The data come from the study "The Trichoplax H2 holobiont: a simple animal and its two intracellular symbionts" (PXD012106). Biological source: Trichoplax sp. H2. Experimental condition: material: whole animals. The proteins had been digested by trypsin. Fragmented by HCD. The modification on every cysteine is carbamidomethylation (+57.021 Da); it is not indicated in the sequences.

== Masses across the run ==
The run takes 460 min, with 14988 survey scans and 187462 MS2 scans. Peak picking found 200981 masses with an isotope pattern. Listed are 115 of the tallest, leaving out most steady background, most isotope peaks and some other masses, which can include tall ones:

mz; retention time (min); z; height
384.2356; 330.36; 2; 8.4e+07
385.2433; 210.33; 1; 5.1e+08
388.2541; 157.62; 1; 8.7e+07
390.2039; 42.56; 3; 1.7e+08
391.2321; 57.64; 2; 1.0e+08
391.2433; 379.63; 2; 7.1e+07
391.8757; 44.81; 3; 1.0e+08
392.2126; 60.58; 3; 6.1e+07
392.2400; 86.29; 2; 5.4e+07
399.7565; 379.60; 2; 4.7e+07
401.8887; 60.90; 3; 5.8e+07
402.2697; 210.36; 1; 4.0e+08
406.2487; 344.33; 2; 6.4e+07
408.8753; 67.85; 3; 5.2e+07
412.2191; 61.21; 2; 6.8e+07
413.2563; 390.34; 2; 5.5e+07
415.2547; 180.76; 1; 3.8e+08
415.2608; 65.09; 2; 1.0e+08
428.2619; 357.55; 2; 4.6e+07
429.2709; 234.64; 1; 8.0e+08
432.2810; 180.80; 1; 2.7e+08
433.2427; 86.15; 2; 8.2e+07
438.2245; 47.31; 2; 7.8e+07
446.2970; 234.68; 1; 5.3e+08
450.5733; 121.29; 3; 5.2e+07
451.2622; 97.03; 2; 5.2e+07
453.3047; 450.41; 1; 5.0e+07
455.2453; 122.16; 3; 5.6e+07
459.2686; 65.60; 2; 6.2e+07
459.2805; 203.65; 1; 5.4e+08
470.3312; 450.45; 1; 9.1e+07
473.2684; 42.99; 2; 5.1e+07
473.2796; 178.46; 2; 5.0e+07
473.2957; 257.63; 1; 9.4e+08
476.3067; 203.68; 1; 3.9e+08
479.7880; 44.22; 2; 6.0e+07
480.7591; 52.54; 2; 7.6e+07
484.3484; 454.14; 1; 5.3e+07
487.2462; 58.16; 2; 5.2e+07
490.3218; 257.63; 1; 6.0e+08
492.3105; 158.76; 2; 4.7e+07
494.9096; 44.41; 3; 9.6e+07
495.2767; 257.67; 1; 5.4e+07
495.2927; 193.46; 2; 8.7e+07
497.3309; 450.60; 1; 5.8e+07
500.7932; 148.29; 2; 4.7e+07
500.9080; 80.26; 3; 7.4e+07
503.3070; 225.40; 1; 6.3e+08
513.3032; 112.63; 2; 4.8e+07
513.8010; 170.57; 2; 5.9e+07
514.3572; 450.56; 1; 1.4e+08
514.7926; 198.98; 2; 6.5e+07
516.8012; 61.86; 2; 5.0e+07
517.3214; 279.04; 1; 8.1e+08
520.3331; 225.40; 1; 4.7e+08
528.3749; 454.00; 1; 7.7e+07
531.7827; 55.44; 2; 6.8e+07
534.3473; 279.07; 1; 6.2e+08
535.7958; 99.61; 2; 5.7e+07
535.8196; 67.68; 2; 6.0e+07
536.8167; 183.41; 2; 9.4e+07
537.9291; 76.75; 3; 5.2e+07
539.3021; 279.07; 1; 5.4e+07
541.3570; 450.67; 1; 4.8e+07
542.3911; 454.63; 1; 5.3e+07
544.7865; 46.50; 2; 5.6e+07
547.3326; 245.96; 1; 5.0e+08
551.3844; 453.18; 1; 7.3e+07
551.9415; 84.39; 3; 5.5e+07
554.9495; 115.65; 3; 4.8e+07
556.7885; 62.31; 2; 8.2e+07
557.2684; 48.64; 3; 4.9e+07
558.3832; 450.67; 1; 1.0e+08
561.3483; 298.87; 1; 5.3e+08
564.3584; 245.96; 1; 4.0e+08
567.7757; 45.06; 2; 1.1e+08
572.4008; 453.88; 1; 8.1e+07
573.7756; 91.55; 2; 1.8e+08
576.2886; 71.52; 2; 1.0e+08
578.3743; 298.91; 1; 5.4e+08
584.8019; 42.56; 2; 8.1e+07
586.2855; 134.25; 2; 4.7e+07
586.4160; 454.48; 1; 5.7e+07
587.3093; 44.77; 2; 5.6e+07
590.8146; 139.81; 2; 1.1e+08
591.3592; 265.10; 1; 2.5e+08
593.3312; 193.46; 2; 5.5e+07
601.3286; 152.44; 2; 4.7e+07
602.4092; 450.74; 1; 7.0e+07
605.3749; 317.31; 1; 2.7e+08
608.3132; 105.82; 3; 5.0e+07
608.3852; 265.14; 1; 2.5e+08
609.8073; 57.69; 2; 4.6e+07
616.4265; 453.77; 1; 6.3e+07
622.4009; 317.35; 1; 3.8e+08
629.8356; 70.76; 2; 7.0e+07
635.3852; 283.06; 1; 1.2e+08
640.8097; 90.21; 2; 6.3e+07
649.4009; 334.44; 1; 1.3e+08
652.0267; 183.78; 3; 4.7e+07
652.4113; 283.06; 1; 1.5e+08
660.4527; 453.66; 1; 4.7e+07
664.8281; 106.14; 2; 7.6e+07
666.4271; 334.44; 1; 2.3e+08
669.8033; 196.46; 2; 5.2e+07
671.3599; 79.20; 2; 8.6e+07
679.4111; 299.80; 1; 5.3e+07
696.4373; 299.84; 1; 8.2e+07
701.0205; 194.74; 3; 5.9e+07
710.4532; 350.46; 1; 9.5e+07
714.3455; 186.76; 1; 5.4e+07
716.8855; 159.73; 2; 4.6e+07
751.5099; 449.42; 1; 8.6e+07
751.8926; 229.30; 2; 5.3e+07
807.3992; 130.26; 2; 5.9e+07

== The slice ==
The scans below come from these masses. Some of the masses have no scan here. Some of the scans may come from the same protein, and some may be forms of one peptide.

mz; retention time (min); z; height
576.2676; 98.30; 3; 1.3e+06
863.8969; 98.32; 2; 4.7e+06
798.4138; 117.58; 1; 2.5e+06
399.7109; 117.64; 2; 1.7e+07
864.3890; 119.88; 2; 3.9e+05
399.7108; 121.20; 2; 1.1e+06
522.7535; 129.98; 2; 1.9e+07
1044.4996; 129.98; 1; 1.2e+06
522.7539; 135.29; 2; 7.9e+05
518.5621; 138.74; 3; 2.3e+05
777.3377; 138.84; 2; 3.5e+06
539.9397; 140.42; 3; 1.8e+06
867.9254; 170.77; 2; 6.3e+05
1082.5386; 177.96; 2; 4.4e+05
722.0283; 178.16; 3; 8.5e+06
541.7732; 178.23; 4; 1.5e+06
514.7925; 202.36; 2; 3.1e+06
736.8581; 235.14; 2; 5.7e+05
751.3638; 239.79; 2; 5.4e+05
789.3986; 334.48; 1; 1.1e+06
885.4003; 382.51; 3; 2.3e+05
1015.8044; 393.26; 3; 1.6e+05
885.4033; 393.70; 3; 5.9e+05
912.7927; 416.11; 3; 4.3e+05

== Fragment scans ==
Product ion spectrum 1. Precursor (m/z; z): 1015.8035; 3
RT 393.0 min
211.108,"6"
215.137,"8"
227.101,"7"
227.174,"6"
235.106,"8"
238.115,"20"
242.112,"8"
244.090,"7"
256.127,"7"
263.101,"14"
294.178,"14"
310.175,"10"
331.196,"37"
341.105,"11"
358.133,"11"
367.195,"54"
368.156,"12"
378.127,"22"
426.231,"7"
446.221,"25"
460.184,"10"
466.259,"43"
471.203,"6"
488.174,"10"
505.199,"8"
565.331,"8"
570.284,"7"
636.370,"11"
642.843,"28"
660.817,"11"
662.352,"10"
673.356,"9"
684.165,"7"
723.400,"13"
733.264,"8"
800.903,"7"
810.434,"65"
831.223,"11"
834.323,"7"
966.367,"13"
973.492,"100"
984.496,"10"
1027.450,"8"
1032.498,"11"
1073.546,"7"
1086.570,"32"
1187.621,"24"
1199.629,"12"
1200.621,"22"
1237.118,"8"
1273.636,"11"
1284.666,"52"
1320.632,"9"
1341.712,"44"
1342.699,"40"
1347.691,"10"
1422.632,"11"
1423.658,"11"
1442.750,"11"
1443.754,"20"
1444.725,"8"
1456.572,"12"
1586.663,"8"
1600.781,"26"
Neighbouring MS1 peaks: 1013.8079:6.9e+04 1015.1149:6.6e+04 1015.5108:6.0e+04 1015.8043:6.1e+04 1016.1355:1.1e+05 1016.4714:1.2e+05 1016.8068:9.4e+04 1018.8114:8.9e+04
First choice: QDNFSGTTDIDFDFTGPTLYSSAVVGYK - 99%
From: Voltage-dependent anion-selective channel protein 2 (TRIADDRAFT_38158, B3S657, Trichoplax adhaerens)
Labelled peaks: 215.137 (int. TL) | 235.106 (int. FS) | 238.115 (int. TGP-18) | 244.090 (b2) | 256.127 (int. TGP) | 263.101 (int. DF) | 310.175 (y2) | 341.105 (b3-17) | 358.133 (b3) | 367.195 (y3) | 378.127 (int. DFD) | 466.259 (y4) | 488.174 (b4-17) | 505.199 (b4) | 565.331 (y5) | 636.370 (y6) | 642.843 (y12^2+) | 662.352 (y13-18^2+) | 723.400 (y7) | 733.264 (b7-17) | 810.434 (y8) | 834.323 (b8-17) | 966.367 (b9) | 973.492 (y9) | 1086.570 (y10) | 1187.621 (y11) | 1284.666 (y12) | 1341.712 (y13) | 1442.750 (y14) | 1456.572 (b13)

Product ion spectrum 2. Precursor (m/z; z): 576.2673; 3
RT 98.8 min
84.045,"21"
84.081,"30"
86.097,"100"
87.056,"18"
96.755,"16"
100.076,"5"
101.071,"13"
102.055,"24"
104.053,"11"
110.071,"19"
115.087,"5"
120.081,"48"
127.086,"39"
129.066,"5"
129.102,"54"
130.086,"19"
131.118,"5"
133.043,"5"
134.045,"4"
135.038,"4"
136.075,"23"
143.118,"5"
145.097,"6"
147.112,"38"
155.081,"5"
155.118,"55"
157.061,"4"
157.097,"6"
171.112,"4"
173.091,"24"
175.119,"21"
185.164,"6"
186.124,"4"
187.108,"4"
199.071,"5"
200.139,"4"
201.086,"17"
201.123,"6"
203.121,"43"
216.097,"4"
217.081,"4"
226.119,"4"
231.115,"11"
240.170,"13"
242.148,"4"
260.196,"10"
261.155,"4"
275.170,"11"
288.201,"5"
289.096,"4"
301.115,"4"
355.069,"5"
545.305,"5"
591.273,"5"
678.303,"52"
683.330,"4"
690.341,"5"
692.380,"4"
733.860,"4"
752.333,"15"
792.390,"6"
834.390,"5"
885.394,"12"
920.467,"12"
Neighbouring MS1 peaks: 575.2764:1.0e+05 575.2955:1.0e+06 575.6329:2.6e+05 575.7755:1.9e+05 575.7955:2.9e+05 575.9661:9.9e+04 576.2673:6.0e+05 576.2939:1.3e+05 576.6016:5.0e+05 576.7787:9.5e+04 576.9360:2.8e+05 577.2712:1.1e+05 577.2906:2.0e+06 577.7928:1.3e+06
First choice: ATNGVEFSSGVSSNDAGK - 90%
From: Voltage-dependent anion-selective channel protein 2 (TRIADDRAFT_38158, B3S657, Trichoplax adhaerens)
Labelled peaks: 84.045 (immonium E-18) | 84.081 (immonium K-17) | 87.056 (immonium N) | 102.055 (immonium E) | 120.081 (immonium F) | 129.102 (y1-18) | 130.086 (y1-17) | 145.097 (a2) | 147.112 (y1) | 155.081 (b2-18) | 173.091 (b2) | 186.124 (y2-18) | 187.108 (y2-17) | 275.170 (y3) | 301.115 (int. NDA) | 591.273 (y6) | 678.303 (y7) | 834.390 (y9)

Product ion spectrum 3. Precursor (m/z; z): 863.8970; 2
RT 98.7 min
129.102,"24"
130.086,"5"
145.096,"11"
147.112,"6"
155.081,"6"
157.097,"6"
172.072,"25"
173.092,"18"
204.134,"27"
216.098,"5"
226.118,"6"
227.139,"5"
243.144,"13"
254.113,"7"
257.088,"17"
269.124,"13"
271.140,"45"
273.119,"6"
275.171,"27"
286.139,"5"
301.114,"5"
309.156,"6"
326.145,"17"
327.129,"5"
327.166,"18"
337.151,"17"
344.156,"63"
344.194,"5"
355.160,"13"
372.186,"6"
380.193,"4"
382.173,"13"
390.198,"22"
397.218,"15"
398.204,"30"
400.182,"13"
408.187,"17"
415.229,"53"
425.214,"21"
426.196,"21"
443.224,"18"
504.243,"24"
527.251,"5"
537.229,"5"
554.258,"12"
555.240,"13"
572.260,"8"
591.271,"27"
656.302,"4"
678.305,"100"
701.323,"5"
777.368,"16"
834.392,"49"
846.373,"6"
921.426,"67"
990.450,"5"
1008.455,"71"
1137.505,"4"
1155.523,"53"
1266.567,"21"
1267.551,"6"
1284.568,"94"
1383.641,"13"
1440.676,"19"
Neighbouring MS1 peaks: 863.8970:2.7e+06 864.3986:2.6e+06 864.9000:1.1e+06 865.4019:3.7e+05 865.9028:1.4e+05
The same neutral mass as scan 2, at another charge and at about the same time. The peaks in common include scan 2's b2, y1, y3, y6, y7 and y9.
First choice: ATNGVEFSSGVSSNDAGK - 99%
From: Voltage-dependent anion-selective channel protein 2 (TRIADDRAFT_38158, B3S657, Trichoplax adhaerens)
Labelled peaks: 129.102 (y1-18) | 130.086 (y1-17) | 145.096 (a2) | 147.112 (y1) | 155.081 (b2-18) | 157.097 (int. GV) | 172.072 (int. NG) | 173.092 (b2) | 204.134 (y2) | 216.098 (int. TN) | 269.124 (b3-18) | 271.140 (int. NGV) | 273.119 (int. TNG) | 275.171 (y3) | 286.139 (int. GVE) | 301.114 (int. NDA) | 326.145 (b4-18) | 327.129 (b4-17) | 344.156 (b4) | 372.186 (y4-18) | 390.198 (y4) | 400.182 (int. NGVE) | 415.229 (a5) | 425.214 (b5-18) | 426.196 (b5-17) | 443.224 (b5) | 504.243 (y5) | 554.258 (b6-18) | 555.240 (b6-17) | 572.260 (b6) | 591.271 (y6) | 678.305 (y7) | 701.323 (b7-18) | 777.368 (y8) | 834.392 (y9) | 921.426 (y10) | 990.450 (y11-18) | 1008.455 (y11) | 1137.505 (y12-18) | 1155.523 (y12) | 1266.567 (y13-18) | 1267.551 (y13-17) | 1284.568 (y13) | 1383.641 (y14)

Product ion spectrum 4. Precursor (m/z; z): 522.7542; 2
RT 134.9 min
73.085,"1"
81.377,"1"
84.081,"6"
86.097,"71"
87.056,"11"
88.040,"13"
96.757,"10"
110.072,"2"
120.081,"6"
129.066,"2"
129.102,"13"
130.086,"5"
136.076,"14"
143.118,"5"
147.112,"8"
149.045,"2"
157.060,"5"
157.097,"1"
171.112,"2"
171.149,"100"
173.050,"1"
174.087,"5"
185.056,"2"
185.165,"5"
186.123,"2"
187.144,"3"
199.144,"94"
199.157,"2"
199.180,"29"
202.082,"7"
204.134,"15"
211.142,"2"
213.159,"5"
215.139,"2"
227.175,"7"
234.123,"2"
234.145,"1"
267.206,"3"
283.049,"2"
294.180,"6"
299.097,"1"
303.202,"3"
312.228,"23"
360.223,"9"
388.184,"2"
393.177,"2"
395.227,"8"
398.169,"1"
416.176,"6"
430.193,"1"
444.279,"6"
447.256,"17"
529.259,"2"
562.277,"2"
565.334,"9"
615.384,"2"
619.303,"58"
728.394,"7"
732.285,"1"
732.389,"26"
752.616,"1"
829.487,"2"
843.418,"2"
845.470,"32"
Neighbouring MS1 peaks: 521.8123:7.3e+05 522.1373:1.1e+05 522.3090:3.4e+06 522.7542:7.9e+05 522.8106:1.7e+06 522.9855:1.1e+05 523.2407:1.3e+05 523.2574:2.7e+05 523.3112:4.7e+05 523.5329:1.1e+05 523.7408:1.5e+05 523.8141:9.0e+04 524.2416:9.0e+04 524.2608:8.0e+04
First choice: NSDYGLTFK - 99%
From: Voltage-dependent anion-selective channel protein 2 (TRIADDRAFT_38158, B3S657, Trichoplax adhaerens)
Labelled peaks: 84.081 (immonium K-17) | 86.097 (immonium L/I) | 87.056 (a1) | 88.040 (immonium D) | 120.081 (immonium F) | 129.102 (y1-18) | 130.086 (y1-17) | 136.076 (immonium Y) | 147.112 (y1) | 174.087 (a2) | 185.056 (b2-17) | 202.082 (b2) | 294.180 (y2) | 299.097 (b3-18) | 395.227 (y3) | 565.334 (y5) | 728.394 (y6) | 843.418 (y7)
Probable second peptide in the scan: VVLIGDSGVGK (2+, m/z 522.31): 199.144 (b2) | 204.134 (y2) | 303.202 (y3) | 312.228 (b3) | 360.223 (y4) | 447.256 (y5) | 562.277 (y6) | 619.303 (y7) | 732.389 (y8) | 845.470 (y9)

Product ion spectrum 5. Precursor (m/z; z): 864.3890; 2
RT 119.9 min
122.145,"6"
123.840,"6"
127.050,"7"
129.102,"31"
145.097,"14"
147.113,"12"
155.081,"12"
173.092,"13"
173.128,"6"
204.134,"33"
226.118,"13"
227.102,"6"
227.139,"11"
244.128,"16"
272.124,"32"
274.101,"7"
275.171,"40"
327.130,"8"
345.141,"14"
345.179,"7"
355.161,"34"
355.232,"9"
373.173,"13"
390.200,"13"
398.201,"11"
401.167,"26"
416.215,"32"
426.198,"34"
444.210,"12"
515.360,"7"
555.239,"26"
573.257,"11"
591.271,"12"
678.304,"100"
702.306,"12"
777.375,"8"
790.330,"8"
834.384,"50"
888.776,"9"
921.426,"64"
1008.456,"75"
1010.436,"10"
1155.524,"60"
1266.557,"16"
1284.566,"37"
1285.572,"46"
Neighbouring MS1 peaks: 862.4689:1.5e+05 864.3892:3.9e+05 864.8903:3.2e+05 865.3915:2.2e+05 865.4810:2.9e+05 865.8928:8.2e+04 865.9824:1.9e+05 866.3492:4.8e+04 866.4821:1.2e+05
Compared with scan 2, this peptide measures about 0.98 Da heavier. Recurring here: scan 2's b2, y1, y3, y6, y7 and y9.
First choice: ATN[+0.9840]GVEFSSGVSSNDAGK - 98%
From: Voltage-dependent anion-selective channel protein 2 (TRIADDRAFT_38158, B3S657, Trichoplax adhaerens)
Labelled peaks: 129.102 (y1-18) | 145.097 (a2) | 147.113 (y1) | 155.081 (b2-18) | 173.092 (b2) | 204.134 (y2) | 226.118 (int. SGV-18) | 244.128 (int. SGV) | 272.124 (int. N[+0.9840]GV) | 274.101 (int. TN[+0.9840]G) | 275.171 (y3) | 327.130 (b4-18) | 345.141 (b4) | 373.173 (y4-17) | 390.200 (y4) | 401.167 (int. N[+0.9840]GVE) | 416.215 (a5) | 426.198 (b5-18) | 444.210 (b5) | 555.239 (b6-18) | 573.257 (b6) | 591.271 (y6) | 678.304 (y7) | 702.306 (b7-18) | 777.375 (y8) | 790.330 (b8-17) | 834.384 (y9) | 921.426 (y10) | 1008.456 (y11) | 1155.524 (y12) | 1266.557 (y13-18) | 1284.566 (y13) | 1285.572 (y13 13C)

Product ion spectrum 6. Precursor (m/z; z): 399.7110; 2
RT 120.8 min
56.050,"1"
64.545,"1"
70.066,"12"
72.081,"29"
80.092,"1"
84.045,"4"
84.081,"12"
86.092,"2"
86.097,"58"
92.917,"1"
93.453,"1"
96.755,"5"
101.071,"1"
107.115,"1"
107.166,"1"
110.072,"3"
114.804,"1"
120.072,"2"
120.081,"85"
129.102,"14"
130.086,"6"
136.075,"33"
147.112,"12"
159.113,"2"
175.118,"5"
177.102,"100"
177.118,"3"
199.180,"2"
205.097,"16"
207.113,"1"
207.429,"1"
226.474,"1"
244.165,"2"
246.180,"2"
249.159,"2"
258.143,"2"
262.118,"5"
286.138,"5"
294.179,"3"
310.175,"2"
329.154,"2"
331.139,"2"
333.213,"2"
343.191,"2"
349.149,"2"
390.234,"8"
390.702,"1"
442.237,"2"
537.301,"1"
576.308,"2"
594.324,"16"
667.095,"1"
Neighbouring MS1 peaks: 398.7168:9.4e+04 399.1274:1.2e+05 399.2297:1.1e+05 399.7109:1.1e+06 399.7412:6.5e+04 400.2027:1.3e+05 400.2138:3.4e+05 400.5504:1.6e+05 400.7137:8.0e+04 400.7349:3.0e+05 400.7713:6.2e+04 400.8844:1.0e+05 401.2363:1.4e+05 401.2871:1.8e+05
First choice: GFGFGSVK - 99%
From: Voltage-dependent anion-selective channel protein 2 (TRIADDRAFT_38158, B3S657, Trichoplax adhaerens)
Labelled peaks: 72.081 (immonium V) | 84.081 (immonium K-17) | 120.081 (immonium F) | 129.102 (y1-18) | 130.086 (y1-17) | 147.112 (y1) | 177.102 (a2) | 205.097 (b2) | 246.180 (y2) | 262.118 (b3) | 333.213 (y3) | 349.149 (int. GFGS) | 390.234 (y4) | 390.702 (parent-18^2+) | 537.301 (y5) | 576.308 (y6-18) | 594.324 (y6)

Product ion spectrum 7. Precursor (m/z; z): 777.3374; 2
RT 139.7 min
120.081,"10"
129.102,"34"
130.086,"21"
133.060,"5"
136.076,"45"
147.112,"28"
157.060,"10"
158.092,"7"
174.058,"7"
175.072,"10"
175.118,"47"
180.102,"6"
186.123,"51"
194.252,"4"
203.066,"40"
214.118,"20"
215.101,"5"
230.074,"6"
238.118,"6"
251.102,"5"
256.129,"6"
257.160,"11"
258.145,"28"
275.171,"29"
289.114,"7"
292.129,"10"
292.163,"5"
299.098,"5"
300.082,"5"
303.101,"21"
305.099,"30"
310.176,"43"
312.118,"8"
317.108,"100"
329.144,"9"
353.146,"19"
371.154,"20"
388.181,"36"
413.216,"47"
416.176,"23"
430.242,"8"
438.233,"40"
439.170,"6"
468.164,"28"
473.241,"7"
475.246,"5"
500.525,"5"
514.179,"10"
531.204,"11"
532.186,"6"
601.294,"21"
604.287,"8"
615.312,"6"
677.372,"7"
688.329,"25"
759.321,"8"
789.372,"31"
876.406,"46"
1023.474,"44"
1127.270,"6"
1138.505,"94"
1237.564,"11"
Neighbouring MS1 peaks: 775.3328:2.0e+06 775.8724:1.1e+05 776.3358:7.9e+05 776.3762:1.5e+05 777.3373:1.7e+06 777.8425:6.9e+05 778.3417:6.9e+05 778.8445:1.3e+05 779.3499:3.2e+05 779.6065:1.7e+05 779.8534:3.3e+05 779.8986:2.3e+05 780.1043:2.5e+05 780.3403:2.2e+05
First choice: SDNVDFSTSYYQK - 99%
From: Voltage-dependent anion-selective channel protein 2 (TRIADDRAFT_38158, B3S657, Trichoplax adhaerens)
Labelled peaks: 120.081 (immonium F) | 129.102 (y1-18) | 130.086 (y1-17) | 136.076 (immonium Y) | 147.112 (y1) | 175.072 (a2) | 186.123 (int. NV-28) | 203.066 (b2) | 214.118 (int. NV) | 215.101 (int. VD) | 230.074 (int. DN) | 251.102 (int. SY) | 257.160 (y2-18) | 258.145 (y2-17) | 275.171 (y2) | 289.114 (a3) | 292.129 (int. YQ) | 299.098 (b3-18) | 300.082 (b3-17) | 317.108 (b3) | 329.144 (int. DNV) | 388.181 (a4) | 416.176 (b4) | 438.233 (y3) | 514.179 (b5-17) | 531.204 (b5) | 601.294 (y4) | 688.329 (y5) | 789.372 (y6) | 876.406 (y7) | 1023.474 (y8) | 1138.505 (y9) | 1237.564 (y10)

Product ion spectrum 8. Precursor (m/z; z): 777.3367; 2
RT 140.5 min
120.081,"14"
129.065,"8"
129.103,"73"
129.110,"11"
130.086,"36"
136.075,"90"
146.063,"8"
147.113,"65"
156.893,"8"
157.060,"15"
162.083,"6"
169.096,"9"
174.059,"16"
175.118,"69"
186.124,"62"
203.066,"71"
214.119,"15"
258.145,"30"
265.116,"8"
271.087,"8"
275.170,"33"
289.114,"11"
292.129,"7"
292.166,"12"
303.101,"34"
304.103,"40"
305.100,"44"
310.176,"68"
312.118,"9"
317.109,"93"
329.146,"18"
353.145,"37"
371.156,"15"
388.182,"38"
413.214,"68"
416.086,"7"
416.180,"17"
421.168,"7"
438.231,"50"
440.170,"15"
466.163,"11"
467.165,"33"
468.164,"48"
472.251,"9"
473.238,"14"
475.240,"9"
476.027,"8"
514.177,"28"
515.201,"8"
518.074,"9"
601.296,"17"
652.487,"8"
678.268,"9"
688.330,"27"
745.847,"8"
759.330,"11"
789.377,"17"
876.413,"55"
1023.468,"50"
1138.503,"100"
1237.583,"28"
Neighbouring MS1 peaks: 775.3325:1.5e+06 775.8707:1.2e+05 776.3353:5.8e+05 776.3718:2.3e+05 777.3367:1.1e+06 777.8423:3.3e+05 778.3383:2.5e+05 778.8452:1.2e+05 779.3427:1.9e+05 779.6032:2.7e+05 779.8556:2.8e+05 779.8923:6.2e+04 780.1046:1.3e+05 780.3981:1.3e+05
The same precursor as scan 7. Shared peaks include that scan's y3, y4, y5, y6, y7, y8, y9 and y10.
First choice: SDNVDFSTSYYQK - 90%
From: Voltage-dependent anion-selective channel protein 2 (TRIADDRAFT_38158, B3S657, Trichoplax adhaerens)
Labelled peaks: 120.081 (immonium F) | 129.103 (y1-18) | 130.086 (y1-17) | 136.075 (immonium Y) | 147.113 (y1) | 186.124 (int. NV-28) | 203.066 (b2) | 214.119 (int. NV) | 258.145 (y2-17) | 275.170 (y2) | 289.114 (a3) | 292.129 (int. YQ) | 317.109 (b3) | 329.146 (int. DNV) | 388.182 (a4) | 416.180 (b4) | 438.231 (y3) | 514.177 (b5-17) | 601.296 (y4) | 678.268 (b6) | 688.330 (y5) | 789.377 (y6) | 876.413 (y7) | 1023.468 (y8) | 1138.503 (y9) | 1237.583 (y10)

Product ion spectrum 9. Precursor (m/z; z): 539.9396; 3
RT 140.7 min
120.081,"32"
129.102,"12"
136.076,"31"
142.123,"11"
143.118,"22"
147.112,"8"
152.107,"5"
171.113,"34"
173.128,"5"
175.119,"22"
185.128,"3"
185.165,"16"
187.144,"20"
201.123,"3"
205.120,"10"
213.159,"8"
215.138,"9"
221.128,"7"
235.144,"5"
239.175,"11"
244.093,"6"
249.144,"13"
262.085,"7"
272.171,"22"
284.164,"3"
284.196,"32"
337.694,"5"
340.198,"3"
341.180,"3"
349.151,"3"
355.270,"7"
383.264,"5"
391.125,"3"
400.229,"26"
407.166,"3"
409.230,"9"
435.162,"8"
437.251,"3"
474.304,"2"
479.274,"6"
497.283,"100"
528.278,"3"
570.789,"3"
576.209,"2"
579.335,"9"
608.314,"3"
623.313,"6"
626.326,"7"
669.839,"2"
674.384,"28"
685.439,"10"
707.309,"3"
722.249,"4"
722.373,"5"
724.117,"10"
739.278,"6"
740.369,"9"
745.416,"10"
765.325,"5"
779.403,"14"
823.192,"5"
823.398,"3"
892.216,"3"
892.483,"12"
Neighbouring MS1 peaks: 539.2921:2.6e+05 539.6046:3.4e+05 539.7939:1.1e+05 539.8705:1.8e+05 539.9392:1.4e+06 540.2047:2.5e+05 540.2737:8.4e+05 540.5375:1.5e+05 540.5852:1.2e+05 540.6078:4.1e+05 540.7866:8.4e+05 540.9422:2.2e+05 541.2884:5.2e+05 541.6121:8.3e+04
First choice: LTFDTM[+15.9949]FAPNTSKK at M+1 - 85%
From: Voltage-dependent anion-selective channel protein 2 (TRIADDRAFT_38158, B3S657, Trichoplax adhaerens)
Labelled peaks: 120.081 (immonium F) | 129.102 (y1-18) | 147.112 (y1) | 187.144 (a2) | 215.138 (b2) | 337.694 (y6^2+) | 570.789 (y10^2+) | 674.384 (y6) | 707.309 (b6-18) | 745.416 (y7) | 892.483 (y8)

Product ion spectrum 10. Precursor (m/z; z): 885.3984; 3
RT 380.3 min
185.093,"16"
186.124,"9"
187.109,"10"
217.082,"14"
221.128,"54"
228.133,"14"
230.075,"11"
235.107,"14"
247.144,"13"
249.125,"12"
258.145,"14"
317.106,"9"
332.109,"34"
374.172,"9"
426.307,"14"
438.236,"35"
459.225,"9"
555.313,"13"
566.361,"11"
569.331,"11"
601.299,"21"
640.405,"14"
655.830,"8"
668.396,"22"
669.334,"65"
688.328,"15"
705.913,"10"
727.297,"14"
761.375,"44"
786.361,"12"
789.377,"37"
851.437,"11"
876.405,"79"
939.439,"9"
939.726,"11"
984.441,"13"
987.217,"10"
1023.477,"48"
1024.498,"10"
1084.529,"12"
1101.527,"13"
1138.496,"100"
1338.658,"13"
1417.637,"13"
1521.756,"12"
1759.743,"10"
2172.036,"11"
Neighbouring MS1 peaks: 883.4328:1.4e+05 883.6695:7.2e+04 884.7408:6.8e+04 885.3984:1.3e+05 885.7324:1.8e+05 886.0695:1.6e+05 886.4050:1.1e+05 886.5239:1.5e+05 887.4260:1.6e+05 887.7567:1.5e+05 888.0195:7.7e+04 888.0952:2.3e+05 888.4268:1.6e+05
Against scan 7, the neutral mass is about 1100.51 Da heavier. The peaks in common include that scan's y3, y4, y5, y6, y7, y8 and y9. Moved by the same mass: that scan's b3 to 1417.637 (b13 here).
First choice: TDDFVLHSSVSDNVDFSTSYYQK - 99%
From: Voltage-dependent anion-selective channel protein 2 (TRIADDRAFT_38158, B3S657, Trichoplax adhaerens)
Labelled peaks: 187.109 (int. SV) | 217.082 (b2) | 230.075 (int. DN) | 235.107 (int. FS) | 247.144 (int. FV) | 258.145 (y2-17) | 317.106 (int. SDN) | 332.109 (b3) | 438.236 (y3) | 601.299 (y4) | 688.328 (y5) | 789.377 (y6) | 876.405 (y7) | 984.441 (b9-18) | 1023.477 (y8) | 1101.527 (b10) | 1138.496 (y9) | 1417.637 (b13)

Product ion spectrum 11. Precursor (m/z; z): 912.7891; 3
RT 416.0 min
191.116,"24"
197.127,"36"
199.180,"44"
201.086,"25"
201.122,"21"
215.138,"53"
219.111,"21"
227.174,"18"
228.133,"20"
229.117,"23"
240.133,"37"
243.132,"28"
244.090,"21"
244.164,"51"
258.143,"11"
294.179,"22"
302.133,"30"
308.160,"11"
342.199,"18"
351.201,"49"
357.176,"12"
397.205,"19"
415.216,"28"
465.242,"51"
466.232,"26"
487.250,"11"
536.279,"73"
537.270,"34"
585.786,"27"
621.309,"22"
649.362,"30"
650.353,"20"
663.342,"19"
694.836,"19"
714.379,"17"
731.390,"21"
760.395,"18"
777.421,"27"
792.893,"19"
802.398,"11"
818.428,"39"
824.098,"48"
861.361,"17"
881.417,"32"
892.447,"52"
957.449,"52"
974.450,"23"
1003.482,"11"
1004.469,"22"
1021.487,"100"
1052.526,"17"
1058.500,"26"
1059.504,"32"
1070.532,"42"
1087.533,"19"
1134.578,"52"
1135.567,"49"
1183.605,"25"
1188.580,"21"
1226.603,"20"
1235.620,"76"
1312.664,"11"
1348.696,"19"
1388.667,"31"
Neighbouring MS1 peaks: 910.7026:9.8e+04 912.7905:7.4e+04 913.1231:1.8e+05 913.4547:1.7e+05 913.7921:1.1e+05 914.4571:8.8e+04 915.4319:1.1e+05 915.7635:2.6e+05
First choice: EKWSSENILTAEITIEDQIANGFK - 90%
From: Voltage-dependent anion-selective channel protein 2 (TRIADDRAFT_38158, B3S657, Trichoplax adhaerens)
Labelled peaks: 197.127 (int. LT-18) | 199.180 (int. IL-28) | 201.086 (int. AE) | 215.138 (int. LT) | 227.174 (int. IL) | 228.133 (int. NI) | 240.133 (b2-18) | 243.132 (int. EI) | 244.090 (int. EN) | 258.143 (b2) | 294.179 (y2) | 302.133 (int. TAE) | 351.201 (y3) | 357.176 (int. ENI) | 415.216 (int. LTAE) | 465.242 (y4) | 536.279 (y5) | 585.786 (b10-18^2+) | 621.309 (b11-18^2+) | 649.362 (y6) | 694.836 (b12^2+) | 760.395 (y7-17) | 777.421 (y7) | 792.893 (b14-18^2+) | 861.361 (b7) | 892.447 (y8) | 974.450 (b8) | 1003.482 (y9-18) | 1004.469 (y9-17) | 1021.487 (y9) | 1087.533 (b9) | 1134.578 (y10) | 1188.580 (b10) | 1235.620 (y11) | 1348.696 (y12) | 1388.667 (b12)

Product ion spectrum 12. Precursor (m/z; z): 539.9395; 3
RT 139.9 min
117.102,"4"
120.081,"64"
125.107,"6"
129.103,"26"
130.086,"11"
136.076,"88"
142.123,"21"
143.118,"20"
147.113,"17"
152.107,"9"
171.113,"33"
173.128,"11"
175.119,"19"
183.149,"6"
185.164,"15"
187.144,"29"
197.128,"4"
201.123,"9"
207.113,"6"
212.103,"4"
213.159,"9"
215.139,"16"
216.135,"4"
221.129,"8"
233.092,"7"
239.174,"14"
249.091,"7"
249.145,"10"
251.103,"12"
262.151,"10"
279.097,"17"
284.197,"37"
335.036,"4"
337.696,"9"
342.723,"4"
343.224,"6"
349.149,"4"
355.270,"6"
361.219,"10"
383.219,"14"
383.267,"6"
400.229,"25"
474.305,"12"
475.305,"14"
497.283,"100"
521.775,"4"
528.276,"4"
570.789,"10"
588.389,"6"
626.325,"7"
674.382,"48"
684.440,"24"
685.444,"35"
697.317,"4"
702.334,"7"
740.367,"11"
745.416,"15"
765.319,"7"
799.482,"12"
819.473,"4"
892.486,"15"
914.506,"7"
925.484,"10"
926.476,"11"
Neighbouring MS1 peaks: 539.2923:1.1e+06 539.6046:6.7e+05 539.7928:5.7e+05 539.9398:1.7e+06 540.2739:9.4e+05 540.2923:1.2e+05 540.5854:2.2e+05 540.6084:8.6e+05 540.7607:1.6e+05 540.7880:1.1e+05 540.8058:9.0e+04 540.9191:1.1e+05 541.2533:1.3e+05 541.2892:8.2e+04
First choice: LTFDTM[+15.9949]FAPNTSKK at M+1 - 90%
From: Voltage-dependent anion-selective channel protein 2 (TRIADDRAFT_38158, B3S657, Trichoplax adhaerens)
Labelled peaks: 120.081 (immonium F) | 129.103 (y1-18) | 130.086 (y1-17) | 147.113 (y1) | 187.144 (a2) | 197.128 (b2-18) | 215.139 (b2) | 337.696 (y6^2+) | 528.276 (int. PNTSK) | 570.789 (y10^2+) | 674.382 (y6) | 745.416 (y7) | 892.486 (y8)

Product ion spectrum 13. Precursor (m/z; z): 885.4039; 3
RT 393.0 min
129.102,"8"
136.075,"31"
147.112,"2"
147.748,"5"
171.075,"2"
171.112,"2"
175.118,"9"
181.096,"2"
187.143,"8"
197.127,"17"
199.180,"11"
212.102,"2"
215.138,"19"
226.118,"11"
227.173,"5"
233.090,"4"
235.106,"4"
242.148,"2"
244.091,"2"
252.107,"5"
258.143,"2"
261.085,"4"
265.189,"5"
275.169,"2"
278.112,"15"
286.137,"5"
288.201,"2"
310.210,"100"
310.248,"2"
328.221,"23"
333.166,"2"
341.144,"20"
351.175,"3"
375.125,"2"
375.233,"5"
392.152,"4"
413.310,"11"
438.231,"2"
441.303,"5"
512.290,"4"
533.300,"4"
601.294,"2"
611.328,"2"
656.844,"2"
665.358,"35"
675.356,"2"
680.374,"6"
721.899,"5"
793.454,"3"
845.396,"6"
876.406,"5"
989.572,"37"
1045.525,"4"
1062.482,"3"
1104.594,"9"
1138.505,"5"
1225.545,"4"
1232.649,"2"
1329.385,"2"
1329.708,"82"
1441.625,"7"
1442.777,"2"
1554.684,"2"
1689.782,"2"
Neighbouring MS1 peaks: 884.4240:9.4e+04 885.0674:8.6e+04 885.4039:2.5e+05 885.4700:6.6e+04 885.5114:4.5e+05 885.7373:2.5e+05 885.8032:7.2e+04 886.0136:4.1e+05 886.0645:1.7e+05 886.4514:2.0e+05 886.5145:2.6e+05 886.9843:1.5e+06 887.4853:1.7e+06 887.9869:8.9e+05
The same precursor as scan 10, but 13 min later. Recurring here: scan 10's y3, y4, y7 and y9.
First choice: TDDFVLHSSVSDNVDFSTSYYQK - 90%; or YNNPTAGFSFITDYGSNEYHSIR at M+1 - 5%
Another sequence also explains some of the peaks.
From: Voltage-dependent anion-selective channel protein 2 (TRIADDRAFT_38158, B3S657, Trichoplax adhaerens)
Labelled peaks (best match): 129.102 (y1-18) | 136.075 (immonium Y) | 147.112 (y1) | 258.143 (y2-17) | 275.169 (y2) | 438.231 (y3) | 601.294 (y4) | 876.406 (y7) | 1138.505 (y9)
Probable second peptide in the scan: ITIIPQDPVLFSGTLR (2+, m/z 885.51): 175.118 (y1) | 215.138 (b2) | 288.201 (y2) | 328.221 (b3) | 441.303 (b4) | 533.300 (y5) | 793.454 (y7) | 989.572 (y9) | 1104.594 (y10) | 1232.649 (y11) | 1329.708 (y12)

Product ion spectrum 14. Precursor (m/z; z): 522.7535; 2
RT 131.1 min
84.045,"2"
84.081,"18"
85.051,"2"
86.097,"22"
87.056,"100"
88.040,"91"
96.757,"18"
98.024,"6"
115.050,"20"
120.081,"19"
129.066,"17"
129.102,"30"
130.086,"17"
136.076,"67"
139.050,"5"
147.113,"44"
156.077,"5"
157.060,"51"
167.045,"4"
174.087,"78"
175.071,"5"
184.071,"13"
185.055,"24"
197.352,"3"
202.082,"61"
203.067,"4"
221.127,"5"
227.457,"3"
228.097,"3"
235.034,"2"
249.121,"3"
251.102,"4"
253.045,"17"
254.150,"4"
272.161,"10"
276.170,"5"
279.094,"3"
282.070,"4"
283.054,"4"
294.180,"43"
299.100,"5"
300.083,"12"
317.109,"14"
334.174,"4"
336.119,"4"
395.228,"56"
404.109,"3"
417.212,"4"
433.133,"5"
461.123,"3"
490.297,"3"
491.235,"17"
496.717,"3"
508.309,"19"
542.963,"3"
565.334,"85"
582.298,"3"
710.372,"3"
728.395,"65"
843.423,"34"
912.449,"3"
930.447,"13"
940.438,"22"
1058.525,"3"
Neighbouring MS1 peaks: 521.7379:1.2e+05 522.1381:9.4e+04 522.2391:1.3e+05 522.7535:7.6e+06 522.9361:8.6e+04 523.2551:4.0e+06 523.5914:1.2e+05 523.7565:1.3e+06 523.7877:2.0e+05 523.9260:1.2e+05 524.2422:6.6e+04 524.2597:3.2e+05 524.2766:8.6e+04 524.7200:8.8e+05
Same precursor as scan 4, but 4 min earlier. Recurring here: scan 4's b2, y1, y2, y3, y5, y6 and y7.
First choice: NSDYGLTFK - 99%
From: Voltage-dependent anion-selective channel protein 2 (TRIADDRAFT_38158, B3S657, Trichoplax adhaerens)
Labelled peaks: 84.081 (immonium K-17) | 86.097 (immonium L/I) | 87.056 (a1) | 88.040 (immonium D) | 120.081 (immonium F) | 129.102 (y1-18) | 130.086 (y1-17) | 136.076 (immonium Y) | 147.113 (y1) | 174.087 (a2) | 175.071 (int. SD-28) | 184.071 (b2-18) | 185.055 (b2-17) | 202.082 (b2) | 203.067 (int. SD) | 221.127 (int. TF-28) | 249.121 (int. TF) | 251.102 (int. DY-28) | 254.150 (int. GLT-18) | 272.161 (int. GLT) | 276.170 (y2-18) | 279.094 (int. DY) | 294.180 (y2) | 299.100 (b3-18) | 300.083 (b3-17) | 317.109 (b3) | 334.174 (int. YGL) | 336.119 (int. DYG) | 395.228 (y3) | 490.297 (y4-18) | 508.309 (y4) | 565.334 (y5) | 728.395 (y6) | 843.423 (y7) | 912.449 (y8-18) | 930.447 (y8)

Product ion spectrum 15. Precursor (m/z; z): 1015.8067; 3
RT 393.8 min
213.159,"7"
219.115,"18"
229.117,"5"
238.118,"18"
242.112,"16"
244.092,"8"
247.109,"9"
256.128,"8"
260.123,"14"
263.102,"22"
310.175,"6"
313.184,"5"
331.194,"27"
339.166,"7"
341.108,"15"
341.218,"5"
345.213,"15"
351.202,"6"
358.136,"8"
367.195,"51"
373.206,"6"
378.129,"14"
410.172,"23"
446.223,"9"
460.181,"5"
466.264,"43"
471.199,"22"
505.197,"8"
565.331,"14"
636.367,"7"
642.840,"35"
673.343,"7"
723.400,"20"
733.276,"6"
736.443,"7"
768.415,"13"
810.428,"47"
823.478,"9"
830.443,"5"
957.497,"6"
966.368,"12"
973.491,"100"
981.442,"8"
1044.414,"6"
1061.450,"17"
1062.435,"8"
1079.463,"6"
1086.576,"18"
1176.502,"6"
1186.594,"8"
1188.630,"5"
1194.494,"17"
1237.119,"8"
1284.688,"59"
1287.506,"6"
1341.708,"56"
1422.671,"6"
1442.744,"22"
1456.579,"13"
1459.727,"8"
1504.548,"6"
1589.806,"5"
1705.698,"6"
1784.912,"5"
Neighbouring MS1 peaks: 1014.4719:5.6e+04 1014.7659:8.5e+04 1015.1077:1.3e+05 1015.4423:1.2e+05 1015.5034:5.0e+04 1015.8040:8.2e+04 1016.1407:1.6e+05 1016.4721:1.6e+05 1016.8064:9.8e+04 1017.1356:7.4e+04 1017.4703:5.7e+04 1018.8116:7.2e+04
Same precursor as scan 1. The peaks in common include that scan's y7, y8, y9, y10, y12, y12^2+, y13 and y14.
First choice: QDNFSGTTDIDFDFTGPTLYSSAVVGYK - 99%
From: Voltage-dependent anion-selective channel protein 2 (TRIADDRAFT_38158, B3S657, Trichoplax adhaerens)
Labelled peaks: 229.117 (int. DI) | 238.118 (int. TGP-18) | 242.112 (int. GTT-18) | 244.092 (b2) | 256.128 (int. TGP) | 260.123 (int. GTT) | 263.102 (int. DF) | 310.175 (y2) | 341.108 (b3-17) | 358.136 (b3) | 367.195 (y3) | 378.129 (int. DFD) | 410.172 (int. FDF) | 466.264 (y4) | 505.197 (b4) | 565.331 (y5) | 636.367 (y6) | 642.840 (y12^2+) | 723.400 (y7) | 733.276 (b7-17) | 810.428 (y8) | 966.368 (b9) | 973.491 (y9) | 1061.450 (b10-18) | 1062.435 (b10-17) | 1079.463 (b10) | 1086.576 (y10) | 1194.494 (b11) | 1284.688 (y12) | 1341.708 (y13) | 1442.744 (y14) | 1456.579 (b13) | 1589.806 (y15)

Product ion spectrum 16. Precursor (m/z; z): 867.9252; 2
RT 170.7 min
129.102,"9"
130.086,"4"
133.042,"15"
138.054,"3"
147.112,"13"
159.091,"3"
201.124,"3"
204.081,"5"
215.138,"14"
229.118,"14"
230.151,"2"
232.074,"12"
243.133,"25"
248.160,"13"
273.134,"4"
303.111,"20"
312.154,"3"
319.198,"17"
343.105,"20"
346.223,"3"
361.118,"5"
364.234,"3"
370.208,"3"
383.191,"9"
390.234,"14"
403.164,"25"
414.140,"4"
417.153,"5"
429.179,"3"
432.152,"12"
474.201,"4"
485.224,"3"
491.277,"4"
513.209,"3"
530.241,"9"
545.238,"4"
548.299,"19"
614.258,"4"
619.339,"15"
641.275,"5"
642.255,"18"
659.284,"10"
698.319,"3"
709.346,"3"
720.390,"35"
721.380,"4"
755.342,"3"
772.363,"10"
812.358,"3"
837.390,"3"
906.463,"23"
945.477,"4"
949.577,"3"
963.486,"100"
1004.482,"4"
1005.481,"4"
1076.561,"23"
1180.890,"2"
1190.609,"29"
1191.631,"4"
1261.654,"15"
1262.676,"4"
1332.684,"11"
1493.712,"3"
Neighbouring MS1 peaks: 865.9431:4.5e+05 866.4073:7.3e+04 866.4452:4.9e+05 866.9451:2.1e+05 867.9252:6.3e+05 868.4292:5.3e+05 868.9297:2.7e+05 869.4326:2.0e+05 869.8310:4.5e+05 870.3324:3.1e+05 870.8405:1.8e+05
First choice: IECAANLGWTAGTAATK - 99%
From: Voltage-dependent anion-selective channel protein 2 (TRIADDRAFT_38158, B3S657, Trichoplax adhaerens)
Labelled peaks: 129.102 (y1-18) | 130.086 (y1-17) | 133.042 (immonium C(cam)) | 147.112 (y1) | 159.091 (immonium W) | 204.081 (int. CA-28) | 215.138 (a2) | 230.151 (y2-18) | 232.074 (int. CA) | 243.133 (b2) | 248.160 (y2) | 303.111 (int. CAA) | 319.198 (y3) | 343.105 (int. ECA-18) | 361.118 (int. ECA) | 370.208 (int. AANL) | 390.234 (y4) | 403.164 (b3) | 417.153 (int. CAAN) | 432.152 (int. ECAA) | 474.201 (b4) | 491.277 (y5) | 545.238 (b5) | 548.299 (y6) | 619.339 (y7) | 641.275 (b6-18) | 642.255 (b6-17) | 659.284 (b6) | 720.390 (y8) | 755.342 (b7-17) | 772.363 (b7) | 812.358 (b8-17) | 906.463 (y9) | 945.477 (y10-18) | 963.486 (y10) | 1076.561 (y11) | 1190.609 (y12) | 1261.654 (y13) | 1332.684 (y14)

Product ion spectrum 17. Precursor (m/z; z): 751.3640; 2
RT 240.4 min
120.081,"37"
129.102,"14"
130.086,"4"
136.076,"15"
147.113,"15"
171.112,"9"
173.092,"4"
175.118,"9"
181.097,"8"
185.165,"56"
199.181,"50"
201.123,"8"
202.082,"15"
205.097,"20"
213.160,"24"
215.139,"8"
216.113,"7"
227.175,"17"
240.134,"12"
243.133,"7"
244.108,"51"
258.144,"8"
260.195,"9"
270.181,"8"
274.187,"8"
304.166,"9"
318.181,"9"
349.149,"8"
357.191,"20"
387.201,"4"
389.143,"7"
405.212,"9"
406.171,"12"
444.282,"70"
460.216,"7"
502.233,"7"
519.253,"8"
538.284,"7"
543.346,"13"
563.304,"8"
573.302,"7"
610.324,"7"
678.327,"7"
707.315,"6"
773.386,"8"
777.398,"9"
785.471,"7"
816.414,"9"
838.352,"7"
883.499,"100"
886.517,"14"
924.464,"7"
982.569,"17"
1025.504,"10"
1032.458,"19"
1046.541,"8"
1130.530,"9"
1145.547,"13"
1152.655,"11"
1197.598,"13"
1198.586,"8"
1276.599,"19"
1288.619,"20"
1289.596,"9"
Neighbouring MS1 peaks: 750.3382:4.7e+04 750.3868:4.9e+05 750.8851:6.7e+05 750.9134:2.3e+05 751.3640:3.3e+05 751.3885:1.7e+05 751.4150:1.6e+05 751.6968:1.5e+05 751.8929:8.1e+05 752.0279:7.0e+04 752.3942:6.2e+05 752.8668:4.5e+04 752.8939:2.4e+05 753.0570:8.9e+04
First choice: GWLLGGYAAYDTSK - 90%
From: Voltage-dependent anion-selective channel protein 2 (TRIADDRAFT_38158, B3S657, Trichoplax adhaerens)
Labelled peaks: 129.102 (y1-18) | 130.086 (y1-17) | 136.076 (immonium Y) | 147.113 (y1) | 216.113 (a2) | 244.108 (b2) | 357.191 (b3) | 1032.458 (y10) | 1145.547 (y11)
Probable second peptide in the scan: NSFGLVPAAQLEVR (2+, m/z 750.91): 175.118 (y1) | 202.082 (b2) | 274.187 (y2) | 349.149 (b3) | 406.171 (b4) | 519.253 (b5) | 883.499 (y8) | 982.569 (y9)

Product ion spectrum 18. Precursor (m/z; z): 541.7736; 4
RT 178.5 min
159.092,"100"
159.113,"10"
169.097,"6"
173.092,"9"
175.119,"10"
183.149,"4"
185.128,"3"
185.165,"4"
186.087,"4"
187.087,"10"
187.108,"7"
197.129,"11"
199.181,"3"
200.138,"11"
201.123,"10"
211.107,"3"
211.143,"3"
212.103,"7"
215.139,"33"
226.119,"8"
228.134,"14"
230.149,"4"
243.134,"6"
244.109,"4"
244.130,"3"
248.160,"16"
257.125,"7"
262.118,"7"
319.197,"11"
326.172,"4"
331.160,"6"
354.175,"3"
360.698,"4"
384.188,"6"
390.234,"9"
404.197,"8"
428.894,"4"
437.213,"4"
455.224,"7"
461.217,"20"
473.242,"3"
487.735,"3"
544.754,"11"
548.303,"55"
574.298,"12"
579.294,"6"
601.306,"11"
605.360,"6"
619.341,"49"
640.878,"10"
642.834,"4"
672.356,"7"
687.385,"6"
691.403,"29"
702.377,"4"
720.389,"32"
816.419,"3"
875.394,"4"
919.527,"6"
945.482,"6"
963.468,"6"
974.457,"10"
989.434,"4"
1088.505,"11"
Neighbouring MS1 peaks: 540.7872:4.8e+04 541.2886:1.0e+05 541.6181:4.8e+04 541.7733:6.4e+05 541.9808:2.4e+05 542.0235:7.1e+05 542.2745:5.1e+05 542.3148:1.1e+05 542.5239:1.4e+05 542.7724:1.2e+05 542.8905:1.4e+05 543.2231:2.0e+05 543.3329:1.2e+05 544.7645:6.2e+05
Compared with scan 16, this peptide measures about 429.23 Da heavier. The peaks in common include scan 16's y2, y3, y4, y6, y7 and y8. Shifted by that mass: that scan's b2 to 672.356 (b6 here), b5 to 974.457 (b9 here), b6 to 1088.505 (b10 here).
First choice: VSDKIECAANLGWTAGTAATK - 99%
From: Voltage-dependent anion-selective channel protein 2 (TRIADDRAFT_38158, B3S657, Trichoplax adhaerens)
Labelled peaks: 159.092 (immonium W) | 159.113 (a2) | 169.097 (b2-18) | 173.092 (int. TA) | 186.087 (int. AN) | 187.108 (b2) | 200.138 (int. NL-28) | 215.139 (int. IE-28) | 228.134 (int. NL) | 230.149 (y2-18) | 243.134 (int. IE) | 244.109 (int. GW) | 244.130 (int. DK) | 248.160 (y2) | 257.125 (int. AAN) | 319.197 (y3) | 331.160 (int. SDK) | 360.698 (y8^2+) | 390.234 (y4) | 473.242 (y10-18^2+) | 487.735 (b9^2+) | 544.754 (b10^2+) | 548.303 (y6) | 619.341 (y7) | 672.356 (b6) | 702.377 (y8-18) | 720.389 (y8) | 945.482 (y10-18) | 974.457 (b9) | 1088.505 (b10)

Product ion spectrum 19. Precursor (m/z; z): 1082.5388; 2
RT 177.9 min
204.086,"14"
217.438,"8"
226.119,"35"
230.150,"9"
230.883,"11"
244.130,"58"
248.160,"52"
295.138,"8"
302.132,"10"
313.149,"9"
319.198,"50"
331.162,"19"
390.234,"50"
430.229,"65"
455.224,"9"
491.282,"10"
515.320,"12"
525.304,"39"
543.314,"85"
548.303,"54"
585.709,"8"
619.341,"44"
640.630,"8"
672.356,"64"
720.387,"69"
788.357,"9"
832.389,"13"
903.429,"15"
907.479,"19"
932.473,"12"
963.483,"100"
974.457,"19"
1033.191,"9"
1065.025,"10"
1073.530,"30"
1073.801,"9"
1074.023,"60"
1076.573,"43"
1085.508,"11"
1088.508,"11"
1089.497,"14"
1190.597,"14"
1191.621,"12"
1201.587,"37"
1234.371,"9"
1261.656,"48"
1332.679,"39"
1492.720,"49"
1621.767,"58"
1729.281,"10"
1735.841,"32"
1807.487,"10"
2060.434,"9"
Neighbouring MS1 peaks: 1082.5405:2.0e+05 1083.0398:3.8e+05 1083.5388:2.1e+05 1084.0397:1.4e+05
The same neutral mass as scan 18, in a different charge state. Shared peaks include scan 18's b9, b10, y2, y3, y4, y6, y7 and y8.
First choice: VSDKIECAANLGWTAGTAATK - 99%
From: Voltage-dependent anion-selective channel protein 2 (TRIADDRAFT_38158, B3S657, Trichoplax adhaerens)
Labelled peaks: 230.150 (y2-18) | 244.130 (int. DK) | 248.160 (y2) | 302.132 (b3) | 313.149 (int. SDK-18) | 319.198 (y3) | 331.162 (int. SDK) | 390.234 (y4) | 430.229 (b4) | 491.282 (y5) | 515.320 (a5) | 525.304 (b5-18) | 543.314 (b5) | 548.303 (y6) | 619.341 (y7) | 672.356 (b6) | 720.387 (y8) | 832.389 (b7) | 903.429 (b8) | 963.483 (y10) | 974.457 (b9) | 1073.530 (parent-18^2+) | 1074.023 (parent-17^2+) | 1076.573 (y11) | 1088.508 (b10) | 1201.587 (b11) | 1261.656 (y13) | 1332.679 (y14) | 1492.720 (y15) | 1621.767 (y16)

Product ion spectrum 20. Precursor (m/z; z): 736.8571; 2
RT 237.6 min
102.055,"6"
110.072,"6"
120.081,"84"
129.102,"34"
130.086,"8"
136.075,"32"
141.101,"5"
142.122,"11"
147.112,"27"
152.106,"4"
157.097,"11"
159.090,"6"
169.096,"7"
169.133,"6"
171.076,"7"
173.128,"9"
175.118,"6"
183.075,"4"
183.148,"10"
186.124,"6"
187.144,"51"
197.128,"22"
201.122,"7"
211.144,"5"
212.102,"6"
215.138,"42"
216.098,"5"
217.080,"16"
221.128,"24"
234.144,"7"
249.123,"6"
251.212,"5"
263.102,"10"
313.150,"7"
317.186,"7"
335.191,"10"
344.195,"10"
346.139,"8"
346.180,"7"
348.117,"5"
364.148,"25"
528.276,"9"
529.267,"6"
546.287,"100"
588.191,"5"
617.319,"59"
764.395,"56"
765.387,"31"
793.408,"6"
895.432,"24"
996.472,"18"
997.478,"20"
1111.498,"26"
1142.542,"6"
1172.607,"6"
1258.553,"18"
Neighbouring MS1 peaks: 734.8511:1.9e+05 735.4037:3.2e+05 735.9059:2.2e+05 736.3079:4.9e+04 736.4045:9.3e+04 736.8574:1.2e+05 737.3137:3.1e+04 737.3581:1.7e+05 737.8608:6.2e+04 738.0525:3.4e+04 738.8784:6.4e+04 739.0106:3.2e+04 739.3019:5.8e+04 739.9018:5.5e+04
First choice: LTFDTMFAPNTSK - 99%
From: Voltage-dependent anion-selective channel protein 2 (TRIADDRAFT_38158, B3S657, Trichoplax adhaerens)
Labelled peaks: 120.081 (immonium F) | 129.102 (y1-18) | 130.086 (y1-17) | 141.101 (int. AP-28) | 147.112 (y1) | 169.096 (int. AP) | 187.144 (a2) | 197.128 (b2-18) | 212.102 (int. PN) | 215.138 (b2) | 216.098 (int. NT) | 217.080 (int. DT) | 221.128 (int. TF-28) | 234.144 (y2) | 249.123 (int. TF) | 263.102 (int. FD) | 313.150 (int. PNT) | 335.191 (y3) | 344.195 (b3-18) | 346.139 (int. TFD-18) | 364.148 (int. TFD) | 528.276 (y5-18) | 529.267 (y5-17) | 546.287 (y5) | 617.319 (y6) | 764.395 (y7) | 895.432 (y8) | 996.472 (y9) | 997.478 (y9 13C) | 1111.498 (y10)

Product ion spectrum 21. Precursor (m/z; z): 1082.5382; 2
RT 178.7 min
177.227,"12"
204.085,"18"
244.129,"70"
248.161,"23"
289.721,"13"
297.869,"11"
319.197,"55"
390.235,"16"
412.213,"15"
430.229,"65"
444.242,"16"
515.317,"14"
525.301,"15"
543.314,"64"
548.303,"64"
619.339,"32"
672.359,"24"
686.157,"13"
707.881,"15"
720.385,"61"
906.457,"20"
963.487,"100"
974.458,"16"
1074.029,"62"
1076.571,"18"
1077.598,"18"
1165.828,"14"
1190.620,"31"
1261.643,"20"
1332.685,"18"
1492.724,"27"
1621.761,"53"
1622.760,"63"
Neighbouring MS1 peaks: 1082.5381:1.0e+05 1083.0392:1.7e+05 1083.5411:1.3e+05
Same precursor as scan 19. Shared peaks include that scan's y7, y8, y10, y11, y13, y14, y15 and y16.
First choice: VSDKIECAANLGWTAGTAATK - 99%
From: Voltage-dependent anion-selective channel protein 2 (TRIADDRAFT_38158, B3S657, Trichoplax adhaerens)
Labelled peaks: 244.129 (int. DK) | 248.161 (y2) | 319.197 (y3) | 390.235 (y4) | 412.213 (b4-18) | 430.229 (b4) | 444.242 (int. SDKI) | 515.317 (a5) | 525.301 (b5-18) | 543.314 (b5) | 548.303 (y6) | 619.339 (y7) | 672.359 (b6) | 720.385 (y8) | 906.457 (y9) | 963.487 (y10) | 974.458 (b9) | 1074.029 (parent-17^2+) | 1076.571 (y11) | 1190.620 (y12) | 1261.643 (y13) | 1332.685 (y14) | 1492.724 (y15) | 1621.761 (y16) | 1622.760 (y16 13C)

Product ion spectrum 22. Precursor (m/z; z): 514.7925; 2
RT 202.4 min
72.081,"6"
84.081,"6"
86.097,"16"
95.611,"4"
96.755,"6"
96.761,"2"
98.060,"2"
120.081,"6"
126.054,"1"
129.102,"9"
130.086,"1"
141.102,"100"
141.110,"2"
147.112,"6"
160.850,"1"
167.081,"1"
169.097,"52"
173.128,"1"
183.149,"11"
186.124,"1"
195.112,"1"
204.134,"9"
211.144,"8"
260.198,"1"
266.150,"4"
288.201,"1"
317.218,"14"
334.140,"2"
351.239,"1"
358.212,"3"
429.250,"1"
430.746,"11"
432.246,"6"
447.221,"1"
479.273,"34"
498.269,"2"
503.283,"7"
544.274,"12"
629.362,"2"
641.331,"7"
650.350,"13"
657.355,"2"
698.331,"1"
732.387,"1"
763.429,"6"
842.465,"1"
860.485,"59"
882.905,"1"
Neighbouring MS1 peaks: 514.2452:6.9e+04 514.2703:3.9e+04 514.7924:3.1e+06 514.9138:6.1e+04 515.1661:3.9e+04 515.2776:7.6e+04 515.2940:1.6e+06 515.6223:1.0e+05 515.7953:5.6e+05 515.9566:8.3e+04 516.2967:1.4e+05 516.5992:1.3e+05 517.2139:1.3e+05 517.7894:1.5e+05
First choice: APPLFADLGK - 99%
From: Voltage-dependent anion-selective channel protein 2 (TRIADDRAFT_38158, B3S657, Trichoplax adhaerens)
Labelled peaks: 84.081 (immonium K-17) | 86.097 (immonium L/I) | 120.081 (immonium F) | 129.102 (y1-18) | 130.086 (y1-17) | 141.102 (a2) | 147.112 (y1) | 169.097 (b2) | 183.149 (int. PL-28) | 186.124 (y2-18) | 195.112 (int. PP) | 204.134 (y2) | 211.144 (int. PL) | 266.150 (b3) | 317.218 (y3) | 334.140 (int. FAD) | 358.212 (int. PLF) | 429.250 (int. PLFA) | 430.746 (y8^2+) | 432.246 (y4) | 447.221 (int. LFAD) | 479.273 (y9^2+) | 503.283 (y5) | 544.274 (int. PLFAD) | 641.331 (int. PPLFAD) | 650.350 (y6) | 657.355 (int. PLFADL) | 763.429 (y7) | 860.485 (y8)

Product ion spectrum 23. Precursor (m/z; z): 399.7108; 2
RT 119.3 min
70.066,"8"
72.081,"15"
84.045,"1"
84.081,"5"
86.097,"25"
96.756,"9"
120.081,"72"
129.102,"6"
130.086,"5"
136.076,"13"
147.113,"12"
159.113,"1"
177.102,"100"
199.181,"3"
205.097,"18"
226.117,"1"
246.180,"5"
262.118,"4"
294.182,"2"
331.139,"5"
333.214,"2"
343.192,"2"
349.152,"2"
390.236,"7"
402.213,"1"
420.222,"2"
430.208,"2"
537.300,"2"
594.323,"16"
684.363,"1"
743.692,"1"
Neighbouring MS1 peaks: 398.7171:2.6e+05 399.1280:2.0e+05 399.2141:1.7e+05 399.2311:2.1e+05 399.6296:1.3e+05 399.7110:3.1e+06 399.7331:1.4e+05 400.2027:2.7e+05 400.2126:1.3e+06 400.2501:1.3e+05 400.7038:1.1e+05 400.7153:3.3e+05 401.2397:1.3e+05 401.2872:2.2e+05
The same precursor as scan 6, but 2 min earlier. The peaks in common include that scan's b2, b3, y1, y2, y3, y4, y5 and y6.
First choice: GFGFGSVK - 99%
From: Voltage-dependent anion-selective channel protein 2 (TRIADDRAFT_38158, B3S657, Trichoplax adhaerens)
Labelled peaks: 72.081 (immonium V) | 84.081 (immonium K-17) | 120.081 (immonium F) | 129.102 (y1-18) | 130.086 (y1-17) | 147.113 (y1) | 177.102 (a2) | 205.097 (b2) | 246.180 (y2) | 262.118 (b3) | 333.214 (y3) | 349.152 (int. GFGS) | 390.236 (y4) | 537.300 (y5) | 594.323 (y6)

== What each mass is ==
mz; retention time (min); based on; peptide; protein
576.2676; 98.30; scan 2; ATNGVEFSSGVSSNDAGK; Voltage-dependent anion-selective channel protein 2 (B3S657)
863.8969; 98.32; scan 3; ATNGVEFSSGVSSNDAGK; Voltage-dependent anion-selective channel protein 2 (B3S657)
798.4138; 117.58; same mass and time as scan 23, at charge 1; GFGFGSVK; Voltage-dependent anion-selective channel protein 2 (B3S657)
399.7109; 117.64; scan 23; GFGFGSVK; Voltage-dependent anion-selective channel protein 2 (B3S657)
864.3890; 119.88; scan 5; ATN[+0.9840]GVEFSSGVSSNDAGK; Voltage-dependent anion-selective channel protein 2 (B3S657)
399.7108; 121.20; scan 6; GFGFGSVK; Voltage-dependent anion-selective channel protein 2 (B3S657)
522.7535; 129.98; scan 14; NSDYGLTFK; Voltage-dependent anion-selective channel protein 2 (B3S657)
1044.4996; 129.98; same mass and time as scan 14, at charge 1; NSDYGLTFK; Voltage-dependent anion-selective channel protein 2 (B3S657)
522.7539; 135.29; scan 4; NSDYGLTFK; Voltage-dependent anion-selective channel protein 2 (B3S657)
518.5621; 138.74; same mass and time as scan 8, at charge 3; SDNVDFSTSYYQK; Voltage-dependent anion-selective channel protein 2 (B3S657)
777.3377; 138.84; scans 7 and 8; SDNVDFSTSYYQK; Voltage-dependent anion-selective channel protein 2 (B3S657)
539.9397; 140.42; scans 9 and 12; LTFDTM[+15.9949]FAPNTSKK at M+1; Voltage-dependent anion-selective channel protein 2 (B3S657)
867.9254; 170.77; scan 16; IECAANLGWTAGTAATK; Voltage-dependent anion-selective channel protein 2 (B3S657)
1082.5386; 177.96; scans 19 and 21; VSDKIECAANLGWTAGTAATK; Voltage-dependent anion-selective channel protein 2 (B3S657)
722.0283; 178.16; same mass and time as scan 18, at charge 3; VSDKIECAANLGWTAGTAATK; Voltage-dependent anion-selective channel protein 2 (B3S657)
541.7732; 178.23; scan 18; VSDKIECAANLGWTAGTAATK; Voltage-dependent anion-selective channel protein 2 (B3S657)
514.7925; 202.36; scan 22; APPLFADLGK; Voltage-dependent anion-selective channel protein 2 (B3S657)
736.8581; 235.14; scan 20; LTFDTMFAPNTSK; Voltage-dependent anion-selective channel protein 2 (B3S657)
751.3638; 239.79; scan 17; GWLLGGYAAYDTSK; Voltage-dependent anion-selective channel protein 2 (B3S657)
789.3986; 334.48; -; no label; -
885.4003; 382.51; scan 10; TDDFVLHSSVSDNVDFSTSYYQK; Voltage-dependent anion-selective channel protein 2 (B3S657)
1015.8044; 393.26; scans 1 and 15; QDNFSGTTDIDFDFTGPTLYSSAVVGYK; Voltage-dependent anion-selective channel protein 2 (B3S657)
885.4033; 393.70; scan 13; TDDFVLHSSVSDNVDFSTSYYQK; Voltage-dependent anion-selective channel protein 2 (B3S657)
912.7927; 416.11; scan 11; EKWSSENILTAEITIEDQIANGFK; Voltage-dependent anion-selective channel protein 2 (B3S657)

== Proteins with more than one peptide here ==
- Scans 1, 2, 3, 4, 5, 6, 7, 8, 9, 10, 11, 12, 13, 14, 15, 16, 17, 18, 19, 20, 21, 22 and 23: 13 peptides of Voltage-dependent anion-selective channel protein 2 (TRIADDRAFT_38158, B3S657, Trichoplax adhaerens). These scans cover residues 2-11, 20-27, 34-51, 62-108, 118-159 and 173-216 of its 281 residues.